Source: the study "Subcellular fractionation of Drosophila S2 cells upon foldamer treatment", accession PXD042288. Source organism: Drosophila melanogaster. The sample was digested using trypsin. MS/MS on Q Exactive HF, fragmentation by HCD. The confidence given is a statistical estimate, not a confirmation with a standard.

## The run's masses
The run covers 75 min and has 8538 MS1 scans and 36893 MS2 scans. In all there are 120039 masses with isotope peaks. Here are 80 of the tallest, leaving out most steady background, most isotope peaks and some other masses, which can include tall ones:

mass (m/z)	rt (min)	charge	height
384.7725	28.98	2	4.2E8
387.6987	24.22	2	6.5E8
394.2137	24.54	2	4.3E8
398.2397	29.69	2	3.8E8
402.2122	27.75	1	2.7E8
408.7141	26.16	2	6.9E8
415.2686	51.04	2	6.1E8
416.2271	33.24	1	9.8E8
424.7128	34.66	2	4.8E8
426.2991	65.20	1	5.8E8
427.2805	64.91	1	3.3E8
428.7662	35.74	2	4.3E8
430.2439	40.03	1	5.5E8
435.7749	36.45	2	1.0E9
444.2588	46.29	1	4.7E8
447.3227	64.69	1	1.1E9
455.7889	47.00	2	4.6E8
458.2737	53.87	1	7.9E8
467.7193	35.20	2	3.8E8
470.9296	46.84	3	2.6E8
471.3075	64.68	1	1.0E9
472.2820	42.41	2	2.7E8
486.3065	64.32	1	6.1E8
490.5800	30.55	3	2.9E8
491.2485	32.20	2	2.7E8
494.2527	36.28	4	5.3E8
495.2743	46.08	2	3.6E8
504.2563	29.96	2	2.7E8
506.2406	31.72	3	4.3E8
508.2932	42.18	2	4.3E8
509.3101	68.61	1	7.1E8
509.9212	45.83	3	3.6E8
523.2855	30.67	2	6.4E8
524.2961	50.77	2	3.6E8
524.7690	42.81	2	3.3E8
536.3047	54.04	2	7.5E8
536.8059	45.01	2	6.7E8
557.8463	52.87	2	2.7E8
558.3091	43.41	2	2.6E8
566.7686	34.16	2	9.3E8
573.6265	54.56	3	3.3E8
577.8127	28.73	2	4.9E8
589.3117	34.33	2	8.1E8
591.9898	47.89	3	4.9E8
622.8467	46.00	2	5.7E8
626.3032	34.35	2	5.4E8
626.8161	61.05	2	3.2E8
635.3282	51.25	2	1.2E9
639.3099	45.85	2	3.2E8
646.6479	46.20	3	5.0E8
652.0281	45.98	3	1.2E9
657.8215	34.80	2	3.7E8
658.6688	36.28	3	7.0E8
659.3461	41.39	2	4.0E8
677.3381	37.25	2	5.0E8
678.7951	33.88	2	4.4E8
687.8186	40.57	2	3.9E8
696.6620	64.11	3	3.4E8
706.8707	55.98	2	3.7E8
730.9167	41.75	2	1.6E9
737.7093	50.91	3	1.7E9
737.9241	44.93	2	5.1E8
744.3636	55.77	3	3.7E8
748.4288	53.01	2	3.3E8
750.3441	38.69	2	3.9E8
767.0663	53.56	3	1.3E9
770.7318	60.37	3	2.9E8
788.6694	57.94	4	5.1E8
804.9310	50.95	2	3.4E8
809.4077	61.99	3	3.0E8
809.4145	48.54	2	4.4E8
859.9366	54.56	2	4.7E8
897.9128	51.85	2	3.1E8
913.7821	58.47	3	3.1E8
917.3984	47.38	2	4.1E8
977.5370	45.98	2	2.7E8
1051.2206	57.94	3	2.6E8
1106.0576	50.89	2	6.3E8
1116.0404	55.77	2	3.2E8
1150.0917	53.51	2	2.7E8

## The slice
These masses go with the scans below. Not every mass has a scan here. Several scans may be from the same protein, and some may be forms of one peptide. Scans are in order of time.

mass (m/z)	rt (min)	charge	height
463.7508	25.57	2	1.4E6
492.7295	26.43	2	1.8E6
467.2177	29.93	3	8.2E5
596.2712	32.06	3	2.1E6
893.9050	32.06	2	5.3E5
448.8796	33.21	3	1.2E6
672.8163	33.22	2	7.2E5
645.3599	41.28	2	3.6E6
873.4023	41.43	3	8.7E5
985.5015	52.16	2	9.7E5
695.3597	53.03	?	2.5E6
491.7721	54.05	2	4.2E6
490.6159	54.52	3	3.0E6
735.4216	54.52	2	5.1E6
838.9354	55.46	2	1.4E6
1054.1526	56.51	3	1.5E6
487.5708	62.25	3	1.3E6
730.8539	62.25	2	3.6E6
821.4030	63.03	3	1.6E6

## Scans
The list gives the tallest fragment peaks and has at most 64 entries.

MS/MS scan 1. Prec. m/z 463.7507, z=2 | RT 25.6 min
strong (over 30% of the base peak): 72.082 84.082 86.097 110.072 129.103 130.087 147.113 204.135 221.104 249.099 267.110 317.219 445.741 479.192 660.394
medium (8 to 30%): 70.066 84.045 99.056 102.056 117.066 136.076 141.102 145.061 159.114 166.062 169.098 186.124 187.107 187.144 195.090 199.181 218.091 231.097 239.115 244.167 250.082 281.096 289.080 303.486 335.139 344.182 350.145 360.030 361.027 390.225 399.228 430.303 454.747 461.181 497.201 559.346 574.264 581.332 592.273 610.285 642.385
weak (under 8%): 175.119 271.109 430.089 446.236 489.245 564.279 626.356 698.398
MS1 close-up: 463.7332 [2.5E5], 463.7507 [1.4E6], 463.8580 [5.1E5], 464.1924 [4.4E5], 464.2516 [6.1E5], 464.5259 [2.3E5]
Assignments: y1 +K (147.113), y2 +G (204.135), y3 +L (317.219), y4 +I (430.303), y5 +E (559.346), y6 +T (660.394), y7++ +H (399.228), b2 +EH (267.110), b4 +TE (497.201), b5 +I (610.285), y1-H2O (129.103), y1-NH3 (130.087), y2-H2O (186.124), y2-NH3 (187.107), y6-H2O (642.385), y7-H2O++ (390.225), b3-H2O (350.145), b4-H2O (479.192), b5-H2O (592.273), a1 (102.056), a2 (239.115), prec-H2O++ (454.747), internal TE (231.097), internal TEI (344.182), imm E-H2O (84.045), imm K-NH3 (84.082), imm L/I (86.097), imm H (110.072)
Candidate: EHTEILGK
Chance of being right: 99%

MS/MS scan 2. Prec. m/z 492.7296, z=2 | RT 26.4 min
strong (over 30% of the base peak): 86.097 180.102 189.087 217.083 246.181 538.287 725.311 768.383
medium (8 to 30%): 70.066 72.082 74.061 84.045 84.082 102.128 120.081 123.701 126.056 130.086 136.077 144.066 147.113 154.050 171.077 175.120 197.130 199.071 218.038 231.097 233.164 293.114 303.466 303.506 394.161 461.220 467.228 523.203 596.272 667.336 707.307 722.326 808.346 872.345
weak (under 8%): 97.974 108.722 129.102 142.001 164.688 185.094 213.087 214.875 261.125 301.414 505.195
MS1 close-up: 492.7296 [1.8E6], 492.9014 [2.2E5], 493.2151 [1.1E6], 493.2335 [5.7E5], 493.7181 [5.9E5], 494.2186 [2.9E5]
Assignments: y1 +K (147.113), y2 +V (246.181), y4 +YE (538.287), y5 +E (667.336), y6 +T (768.383), b2 +SE (217.083), y1-H2O (129.102), y1-NH3 (130.086), b2-H2O (199.071), a2 (189.087), internal TEY (394.161), internal ETEY (523.203), imm V (72.082), imm T (74.061), imm E-H2O (84.045), imm K-NH3 (84.082), imm Y (136.077)
Candidate: SETEYEVK
Chance of being right: 99%
Probable second peptide in the scan: LM(+15.99)EEYER (2+), giving y1 (175.120), b2 (261.125), y3 (467.228), y4 (596.272), y5 (725.311), y6 (872.345)

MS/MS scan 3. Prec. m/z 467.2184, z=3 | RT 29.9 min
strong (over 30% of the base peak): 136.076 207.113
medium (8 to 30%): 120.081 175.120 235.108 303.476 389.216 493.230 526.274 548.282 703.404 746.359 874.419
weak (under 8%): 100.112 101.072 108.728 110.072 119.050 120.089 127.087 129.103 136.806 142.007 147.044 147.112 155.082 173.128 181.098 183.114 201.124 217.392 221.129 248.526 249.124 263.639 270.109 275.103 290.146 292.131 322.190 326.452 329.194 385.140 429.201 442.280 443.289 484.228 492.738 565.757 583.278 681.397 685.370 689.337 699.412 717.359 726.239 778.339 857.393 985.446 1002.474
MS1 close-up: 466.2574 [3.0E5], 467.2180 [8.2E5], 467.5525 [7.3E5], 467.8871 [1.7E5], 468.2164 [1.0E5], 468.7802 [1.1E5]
Assignments: y1 +R (175.120), y2 +D (290.146), y3 +V (389.216), y4 +H (526.274), y4++ (263.639), y5 +Y (689.337), y6 +G (746.359), y7 +Q (874.419), y8 +Q (1002.474), y9++ +Y (583.278), b2 +YA (235.108), y7-NH3 (857.393), y7-NH3++ (429.201), y8-NH3 (985.446), y8-H2O++ (492.738), y8-NH3++ (493.230), a2 (207.113), internal YQ (292.131), imm Q (101.072), imm H (110.072), imm Y (136.076)
Candidate: YAYQQGYHVDR
Chance of being right: 99%

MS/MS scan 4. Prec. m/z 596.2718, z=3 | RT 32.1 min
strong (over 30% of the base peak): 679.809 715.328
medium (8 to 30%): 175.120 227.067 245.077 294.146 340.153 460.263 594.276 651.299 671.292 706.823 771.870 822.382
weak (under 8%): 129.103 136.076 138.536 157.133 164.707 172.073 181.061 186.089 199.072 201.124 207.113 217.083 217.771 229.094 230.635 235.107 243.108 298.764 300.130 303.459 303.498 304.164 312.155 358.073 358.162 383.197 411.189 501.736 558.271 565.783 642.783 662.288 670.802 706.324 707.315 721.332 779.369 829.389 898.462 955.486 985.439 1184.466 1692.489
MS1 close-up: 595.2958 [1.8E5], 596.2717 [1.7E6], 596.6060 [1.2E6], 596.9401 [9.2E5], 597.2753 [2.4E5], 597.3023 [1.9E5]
Assignments: y1 +R (175.120), y2 +E (304.164), y3 +R (460.263), y3++ (230.635), y7++ (501.736), y9++ +GQ (594.276), y10++ +N (651.299), y11++ +G (679.809), y12++ +A (715.328), y13++ +L (771.870), y14++ +D (829.389), b2 +ED (245.077), b3 +L (358.162), y5-NH3 (721.332), y6-NH3 (822.382), y7-NH3 (985.439), y10-NH3++ (642.783), y11-H2O++ (670.802), y11-NH3++ (671.292), y12-H2O++ (706.324), b2-H2O (227.067), b3-H2O (340.153), b4-H2O (411.189), a2 (217.083), internal GN (172.073), internal GQ (186.089), internal GNG (229.094), internal AGN (243.108), internal NGQ (300.130), imm Y (136.076)
Candidate: EDLAGNGQYTYDRER
Chance of being right: 99%

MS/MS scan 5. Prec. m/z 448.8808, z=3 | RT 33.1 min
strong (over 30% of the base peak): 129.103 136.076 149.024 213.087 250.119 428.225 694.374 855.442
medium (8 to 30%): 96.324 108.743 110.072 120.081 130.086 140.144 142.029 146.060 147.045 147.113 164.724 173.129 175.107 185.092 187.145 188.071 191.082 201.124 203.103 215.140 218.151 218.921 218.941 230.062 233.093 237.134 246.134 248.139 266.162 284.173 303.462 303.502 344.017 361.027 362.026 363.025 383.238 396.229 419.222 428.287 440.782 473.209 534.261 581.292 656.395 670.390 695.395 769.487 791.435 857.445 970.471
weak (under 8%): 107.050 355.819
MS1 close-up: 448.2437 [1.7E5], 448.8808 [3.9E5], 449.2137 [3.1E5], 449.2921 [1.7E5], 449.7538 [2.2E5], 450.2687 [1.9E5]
Assignments: y1 +K (147.113), y2 +H (284.173), y3 +V (383.238), y7 (855.442), y7++ (428.225), y8 +D (970.471), y9++ +P (534.261), y1-H2O (129.103), y1-NH3 (130.086), y2-H2O (266.162), y7-H2O++ (419.222), a2 (250.119), internal PM(+15.99)EV (473.209), imm H (110.072), imm Y (136.076)
Candidate: NYPDPM(+15.99)EVVHK
Chance of being right: 99%

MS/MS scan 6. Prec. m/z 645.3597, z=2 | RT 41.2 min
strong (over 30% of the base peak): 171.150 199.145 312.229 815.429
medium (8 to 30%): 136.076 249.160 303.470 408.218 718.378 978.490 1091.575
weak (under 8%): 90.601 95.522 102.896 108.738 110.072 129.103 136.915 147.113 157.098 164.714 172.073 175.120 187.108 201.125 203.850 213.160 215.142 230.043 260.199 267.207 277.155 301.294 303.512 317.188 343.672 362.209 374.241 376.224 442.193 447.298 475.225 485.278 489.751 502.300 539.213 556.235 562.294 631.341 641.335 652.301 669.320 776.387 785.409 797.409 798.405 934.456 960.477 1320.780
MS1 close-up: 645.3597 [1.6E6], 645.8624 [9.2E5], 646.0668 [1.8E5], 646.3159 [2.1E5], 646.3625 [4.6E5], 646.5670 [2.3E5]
Assignments: y1 +K (147.113), y2 +L (260.199), y3 +N (374.241), y4 +Q (502.300), y5 +E (631.341), y6 +S (718.378), y7 +P (815.429), y7++ (408.218), y8 +Y (978.490), y8++ (489.751), y9 +L (1091.575), b2 +VV (199.145), b3 +L (312.229), y1-H2O (129.103), y4-NH3 (485.278), y7-NH3 (798.405), y8-H2O (960.477), a2 (171.150), internal VL (213.160), internal LY-CO (249.160), internal LY (277.155), internal VLY (376.224), internal PSEQ (442.193), internal PSEQN (556.235), internal PSEQNL (669.320), imm Y (136.076)
Candidate: VVLYPSEQNLK
Chance of being right: 99%

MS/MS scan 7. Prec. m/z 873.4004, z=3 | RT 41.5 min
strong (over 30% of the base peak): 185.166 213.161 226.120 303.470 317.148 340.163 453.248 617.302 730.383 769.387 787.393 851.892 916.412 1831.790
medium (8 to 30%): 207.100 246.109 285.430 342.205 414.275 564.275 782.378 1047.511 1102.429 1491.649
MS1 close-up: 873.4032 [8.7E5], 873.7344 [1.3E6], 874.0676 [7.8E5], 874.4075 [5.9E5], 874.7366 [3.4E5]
Assignments: y2 +TS (207.100), y8 (787.393), b2 +LV (213.161), b3 +E (342.205), b5 +M(+15.99)Q (617.302), b6 +I (730.383), b15++ (851.892), b16 +E (1831.790), b16++ (916.412), y3-H2O (246.109), y4-H2O (317.148), y8-H2O (769.387), b10-NH3++ (564.275), a2 (185.166), internal PQ (226.120), internal PQN (340.163), internal PQNL (453.248)
Candidate: LVEM(+15.99)QINGKDDNEAEEPQNLAGTS
Chance of being right: 90%

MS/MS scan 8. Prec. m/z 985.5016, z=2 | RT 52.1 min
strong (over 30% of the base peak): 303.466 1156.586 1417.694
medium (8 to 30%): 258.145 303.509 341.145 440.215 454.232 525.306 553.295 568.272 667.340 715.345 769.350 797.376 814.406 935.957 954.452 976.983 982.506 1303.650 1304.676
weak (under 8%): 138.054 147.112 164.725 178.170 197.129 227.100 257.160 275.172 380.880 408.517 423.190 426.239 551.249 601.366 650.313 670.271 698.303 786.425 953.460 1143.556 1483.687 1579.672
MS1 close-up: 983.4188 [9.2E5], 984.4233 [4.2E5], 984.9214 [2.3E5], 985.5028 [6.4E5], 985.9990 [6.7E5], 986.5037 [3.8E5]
Assignments: y1 +K (147.112), y2 +Q (275.172), y5 +NVL (601.366), y10 (1156.586), y11 +F (1303.650), y12 +N (1417.694), y16++ (935.957), b2 +VP (197.129), b4 +EN (440.215), b5 +I (553.295), b6 +N (667.340), b7 +F (814.406), b9 +PA (982.506), b13 (1483.687), y2-H2O (257.160), y2-NH3 (258.145), b4-NH3 (423.190), b6-NH3 (650.313), b7-NH3 (797.376), a5 (525.306), prec-NH3++ (976.983), internal PE (227.100), internal PEN (341.145), internal PENI (454.232), internal PENIN (568.272), internal PAEEEN (670.271), internal PENINF (715.345)
Candidate: VPENINFPAEEENVLQK
Chance of being right: 99%

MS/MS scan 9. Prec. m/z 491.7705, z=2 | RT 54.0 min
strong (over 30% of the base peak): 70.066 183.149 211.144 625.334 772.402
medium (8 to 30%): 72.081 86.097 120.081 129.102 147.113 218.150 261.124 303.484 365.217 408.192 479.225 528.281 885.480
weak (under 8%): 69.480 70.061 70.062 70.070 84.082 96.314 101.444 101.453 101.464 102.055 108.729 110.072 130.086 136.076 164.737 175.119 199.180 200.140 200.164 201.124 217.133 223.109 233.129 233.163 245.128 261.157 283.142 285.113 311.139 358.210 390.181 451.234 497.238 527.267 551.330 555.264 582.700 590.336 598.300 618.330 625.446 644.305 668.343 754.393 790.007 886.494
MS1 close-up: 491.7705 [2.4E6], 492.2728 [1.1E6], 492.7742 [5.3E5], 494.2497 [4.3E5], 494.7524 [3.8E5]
Assignments: y1 +K (147.113), y2 +A (218.150), y3 +F (365.217), y4 +Y (528.281), y5 +P (625.334), y6 +F (772.402), y7 +L (885.480), b2 +PL (211.144), b3 +F (358.210), b5 +PY (618.330), y1-H2O (129.102), y1-NH3 (130.086), y2-H2O (200.140), y2-NH3 (201.124), a2 (183.149), a5 (590.336), internal FP-CO (217.133), internal PY-CO (233.129), internal LF-CO (233.163), internal FP (245.128), internal PY (261.124), internal LF (261.157), internal YF-CO (283.142), internal YF (311.139), internal FPY (408.192), internal PYFA (479.225), internal FPYF (555.264), imm P (70.066), imm K-NH3 (84.082), imm L/I (86.097), imm F (120.081), imm Y (136.076)
Candidate: PLFPYFAK
Chance of being right: 90%

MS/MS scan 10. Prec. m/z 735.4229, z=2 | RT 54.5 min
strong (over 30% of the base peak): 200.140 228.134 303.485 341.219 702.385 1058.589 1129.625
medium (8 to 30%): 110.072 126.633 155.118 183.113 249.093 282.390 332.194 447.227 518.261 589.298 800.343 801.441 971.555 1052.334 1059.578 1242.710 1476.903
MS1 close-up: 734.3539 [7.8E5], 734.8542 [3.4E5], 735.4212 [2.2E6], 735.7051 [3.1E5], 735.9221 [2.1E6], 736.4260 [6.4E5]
Assignments: y3 +GQK (332.194), y4 +D (447.227), y5 +A (518.261), y6 +A (589.298), y7 +L (702.385), y8 +V (801.441), y10 +GL (971.555), y11 +S (1058.589), y12 +A (1129.625), y13 +I (1242.710), b2 +NL (228.134), b3 +I (341.219), a2 (200.140)
Candidate: NLIASGLVLAADGQK
Chance of being right: 99%

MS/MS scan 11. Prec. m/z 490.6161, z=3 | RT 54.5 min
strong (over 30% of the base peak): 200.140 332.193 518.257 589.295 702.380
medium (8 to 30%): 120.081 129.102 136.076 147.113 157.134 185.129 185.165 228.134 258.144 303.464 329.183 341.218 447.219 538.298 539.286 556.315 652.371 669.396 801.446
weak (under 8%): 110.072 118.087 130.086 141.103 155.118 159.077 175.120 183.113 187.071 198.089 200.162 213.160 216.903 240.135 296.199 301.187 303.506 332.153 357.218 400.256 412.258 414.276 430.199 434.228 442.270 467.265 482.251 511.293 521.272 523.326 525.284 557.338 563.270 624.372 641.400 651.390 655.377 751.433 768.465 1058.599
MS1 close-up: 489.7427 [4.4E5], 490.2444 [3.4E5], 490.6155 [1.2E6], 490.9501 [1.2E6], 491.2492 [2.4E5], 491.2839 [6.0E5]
Same neutral mass as scan 10, at another charge and at about the same time. Shared peaks include scan 10's b3, y3, y4, y5, y6, y7, y8 and y11.
Assignments: y1 +K (147.113), y3 +GQ (332.193), y4 +D (447.219), y5 +A (518.257), y6 +A (589.295), y7 +L (702.380), y8 +V (801.446), y11 +SGL (1058.599), b2 +NL (228.134), b3 +I (341.218), b4 +A (412.258), b6 +SG (556.315), b7 +L (669.396), b8 +V (768.465), y1-H2O (129.102), y1-NH3 (130.086), y2-NH3 (258.144), y4-NH3 (430.199), b6-H2O (538.298), b6-NH3 (539.286), b7-H2O (651.390), b7-NH3 (652.371), b8-NH3 (751.433), a2 (200.140), a7 (641.400), internal IA-CO (157.134), internal AS (159.077), internal IA (185.129), internal LV-CO (185.165), internal AD (187.071), internal LV (213.160), internal IASG (329.183)
Candidate: NLIASGLVLAADGQK
Chance of being right: 99%

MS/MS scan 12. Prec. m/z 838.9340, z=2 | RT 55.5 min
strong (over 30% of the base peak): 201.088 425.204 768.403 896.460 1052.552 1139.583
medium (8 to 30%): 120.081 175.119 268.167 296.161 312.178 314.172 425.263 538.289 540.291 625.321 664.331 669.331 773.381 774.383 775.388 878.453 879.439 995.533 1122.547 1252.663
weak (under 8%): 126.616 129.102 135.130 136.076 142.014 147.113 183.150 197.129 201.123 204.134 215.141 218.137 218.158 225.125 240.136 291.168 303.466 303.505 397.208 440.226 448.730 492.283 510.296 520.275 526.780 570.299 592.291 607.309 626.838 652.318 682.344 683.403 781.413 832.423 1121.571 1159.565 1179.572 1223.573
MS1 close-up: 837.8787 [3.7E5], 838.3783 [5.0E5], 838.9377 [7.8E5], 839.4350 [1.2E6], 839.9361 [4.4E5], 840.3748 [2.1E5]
Assignments: y1 +R (175.119), y2 +H (312.178), y3 +L (425.263), y4 +D (540.291), y5 +E (669.331), y6 +V (768.403), y7 +Q (896.460), y7++ (448.730), y8 +V (995.533), y9 +G (1052.552), y9++ (526.780), y10 +S (1139.583), y10++ (570.299), y11 +L (1252.663), y11++ (626.838), b2 +(-17.03)-QL (225.125), b3 +A (296.161), b4 +E (425.204), b5 +L (538.289), b6 +S (625.321), b7 +G (682.344), b8 +V (781.413), y7-H2O (878.453), y7-NH3 (879.439), y7-NH3++ (440.226), y10-H2O (1121.571), y10-NH3 (1122.547), b5-H2O (520.275), b6-H2O (607.309), b7-H2O (664.331), a2 (197.129), a3 (268.167), a4 (397.208), a5 (510.296), internal AE (201.088), internal LS (201.123), internal LAE (314.172)
Candidate: (-17.03)-QLAELSGVQVEDLHR
Chance of being right: 99%

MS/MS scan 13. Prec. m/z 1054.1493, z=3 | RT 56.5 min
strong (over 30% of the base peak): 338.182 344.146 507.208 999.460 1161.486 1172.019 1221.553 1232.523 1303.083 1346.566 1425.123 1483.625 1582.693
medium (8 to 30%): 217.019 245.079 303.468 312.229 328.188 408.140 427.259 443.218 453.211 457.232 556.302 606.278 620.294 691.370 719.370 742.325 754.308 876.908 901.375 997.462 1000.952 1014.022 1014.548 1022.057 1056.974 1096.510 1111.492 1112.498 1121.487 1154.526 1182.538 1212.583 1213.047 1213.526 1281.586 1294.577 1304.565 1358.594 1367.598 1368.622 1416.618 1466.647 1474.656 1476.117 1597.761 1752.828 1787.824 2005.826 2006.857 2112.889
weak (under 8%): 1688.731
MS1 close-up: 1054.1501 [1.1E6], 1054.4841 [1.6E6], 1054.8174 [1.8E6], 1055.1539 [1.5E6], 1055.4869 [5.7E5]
Assignments: y2 +YR (338.182), y3 +D (453.211), y6 +GED (754.308), y7 +F (901.375), y9 +PY (1161.486), y10 +A (1232.523), y11 +N (1346.566), y12 +H (1483.625), y12++ (742.325), y13 +V (1582.693), y15 +GI (1752.828), y15++ (876.908), y18++ +SGT (999.460), y19++ +D (1056.974), y20++ +E (1121.487), y21++ +T (1172.019), y22++ +V (1221.553), y23++ +Y (1303.083), y24++ +E (1367.598), y25++ +D (1425.123), y26++ +V (1474.656), b3 +VLV (312.229), b4 +D (427.259), b5 +E (556.302), b6 +Y (719.370), y20-H2O++ (1112.498), y22-NH3++ (1213.047), y23-NH3++ (1294.577), y24-H2O++ (1358.594), y25-NH3++ (1416.618), a6 (691.370), internal DE (245.079), internal LVD (328.188), internal VDE (344.146), internal DEY (408.140), internal LVDE (457.232), internal VDEY (507.208)
Candidate: VLVDEYVTEDSGTGIVHNAPYFGEDDYR
Chance of being right: 99%

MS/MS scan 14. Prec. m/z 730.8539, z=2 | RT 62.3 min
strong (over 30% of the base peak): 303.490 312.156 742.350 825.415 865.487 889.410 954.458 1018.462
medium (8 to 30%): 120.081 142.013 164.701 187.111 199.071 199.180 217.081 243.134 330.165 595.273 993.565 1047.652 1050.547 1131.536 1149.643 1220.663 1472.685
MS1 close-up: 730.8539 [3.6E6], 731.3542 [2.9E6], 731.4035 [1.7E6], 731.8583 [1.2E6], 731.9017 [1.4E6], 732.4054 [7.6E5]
Assignments: y5 (595.273), y7 +FF (889.410), y9 +LE (1131.536), b2 +ES (217.081), b3 +L (330.165), y7-CH4SO (825.415), y8-CH4SO (954.458), b2-H2O (199.071), b3-H2O (312.156), internal LE (243.134), imm F (120.081)
Candidate: ESLLEFFATEM(+15.99)K
Chance of being right: 99%

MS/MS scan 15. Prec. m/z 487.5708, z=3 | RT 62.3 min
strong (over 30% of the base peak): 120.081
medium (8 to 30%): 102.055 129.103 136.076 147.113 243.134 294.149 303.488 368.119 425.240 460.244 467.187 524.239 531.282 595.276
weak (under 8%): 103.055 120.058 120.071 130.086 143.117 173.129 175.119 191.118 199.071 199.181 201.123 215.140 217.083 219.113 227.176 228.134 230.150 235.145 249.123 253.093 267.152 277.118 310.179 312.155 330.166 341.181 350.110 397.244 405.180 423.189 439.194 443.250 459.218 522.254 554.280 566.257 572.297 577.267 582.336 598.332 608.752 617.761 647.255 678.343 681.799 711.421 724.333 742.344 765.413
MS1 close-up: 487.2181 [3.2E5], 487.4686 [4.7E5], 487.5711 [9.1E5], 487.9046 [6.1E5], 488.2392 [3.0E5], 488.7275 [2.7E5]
The same neutral mass as scan 14, in a different charge state and at about the same time. Recurring here: that scan's b2, b3 and y5.
Assignments: y1 +K (147.113), y2 +M(+15.99) (294.149), y3 +E (423.189), y4 +T (524.239), y5 +A (595.276), y6 +F (742.344), b2 +ES (217.083), b3 +L (330.166), b4 +L (443.250), b5 +E (572.297), y1-H2O (129.103), y1-NH3 (130.086), y2-CH4SO (230.150), y3-H2O (405.180), y4-CH4SO (460.244), y5-CH4SO (531.282), y5-H2O (577.267), y6-CH4SO (678.343), y6-H2O (724.333), b2-H2O (199.071), b3-H2O (312.155), b4-H2O (425.240), b5-H2O (554.280), a1 (102.055), internal SL-CO (173.129), internal FA-CO (191.118), internal LL-CO (199.181), internal SL (201.123), internal LE-CO (215.140), internal FA (219.113), internal LL (227.176), internal LE (243.134), internal EF-CO (249.123), internal EF (277.118), imm F (120.081)
Candidate: ESLLEFFATEM(+15.99)K
Chance of being right: 99%

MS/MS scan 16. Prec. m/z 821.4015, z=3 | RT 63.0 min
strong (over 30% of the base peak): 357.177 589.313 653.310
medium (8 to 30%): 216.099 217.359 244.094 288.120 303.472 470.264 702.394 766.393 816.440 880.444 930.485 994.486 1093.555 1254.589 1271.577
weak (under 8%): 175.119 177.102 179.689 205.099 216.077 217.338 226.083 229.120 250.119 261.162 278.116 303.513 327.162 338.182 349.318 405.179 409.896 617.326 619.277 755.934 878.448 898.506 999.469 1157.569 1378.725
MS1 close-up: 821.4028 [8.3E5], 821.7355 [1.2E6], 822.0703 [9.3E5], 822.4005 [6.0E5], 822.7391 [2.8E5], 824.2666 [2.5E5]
Assignments: y1 +R (175.119), y2 +Y (338.182), y5 +PAM(+15.99) (653.310), y5++ (327.162), y6 +L (766.393), y7 +N (880.444), y8 +N (994.486), y10 +NY (1271.577), b2 +NE (244.094), b3 +L (357.177), b4 +L (470.264), b5 +F (617.326), y5-CH4SO (589.313), y6-CH4SO (702.394), y7-CH4SO (816.440), y8-CH4SO (930.485), b2-H2O (226.083), a2 (216.099), internal FG-CO (177.102), internal FG (205.099), internal NY-CO (250.119), internal LF (261.162), internal NY (278.116), internal FQE (405.179)
Candidate: NELLFQEFGINYNNLPAM(+15.99)YR
Chance of being right: 99%

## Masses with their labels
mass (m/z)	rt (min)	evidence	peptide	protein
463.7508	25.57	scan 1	EHTEILGK	Thg
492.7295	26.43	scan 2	SETEYEVK	IleRS
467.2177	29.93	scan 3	YAYQQGYHVDR	IleRS
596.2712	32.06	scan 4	EDLAGNGQYTYDRER	IleRS
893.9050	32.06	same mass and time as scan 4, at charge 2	EDLAGNGQYTYDRER	IleRS
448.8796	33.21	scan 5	NYPDPM(+15.99)EVVHK	IleRS
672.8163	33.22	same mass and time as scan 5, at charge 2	NYPDPM(+15.99)EVVHK	IleRS
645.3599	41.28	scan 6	VVLYPSEQNLK	Thg
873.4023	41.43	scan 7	LVEM(+15.99)QINGKDDNEAEEPQNLAGTS	Thg
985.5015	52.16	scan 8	VPENINFPAEEENVLQK	IleRS
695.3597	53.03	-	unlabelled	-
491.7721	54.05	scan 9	PLFPYFAK	IleRS
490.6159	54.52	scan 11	NLIASGLVLAADGQK	IleRS
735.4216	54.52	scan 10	NLIASGLVLAADGQK	IleRS
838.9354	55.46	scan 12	(-17.03)-QLAELSGVQVEDLHR	IleRS
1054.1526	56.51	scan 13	VLVDEYVTEDSGTGIVHNAPYFGEDDYR	IleRS
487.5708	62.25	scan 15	ESLLEFFATEM(+15.99)K	IleRS
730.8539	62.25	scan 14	ESLLEFFATEM(+15.99)K	IleRS
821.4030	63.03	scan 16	NELLFQEFGINYNNLPAM(+15.99)YR	Thg

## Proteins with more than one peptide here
- Scans 1, 6, 7 and 16: 4 peptides of Probable tRNA(His) guanylyltransferase (Thg, Q9V3N8). These scans cover residues 130-140, 187-206, 241-248 and 263-286 of its 286 residues.
- Scans 2, 3, 4, 5, 8, 9, 10, 11, 12, 13, 14 and 15: 10 peptides of Isoleucine--tRNA ligase, cytoplasmic (IleRS, Q8MSW0). These scans cover residues 13-29, 79-89, 277-284, 299-306, 316-343, 495-509, 596-610, 617-627, 683-697 and 717-728 of its 1229 residues.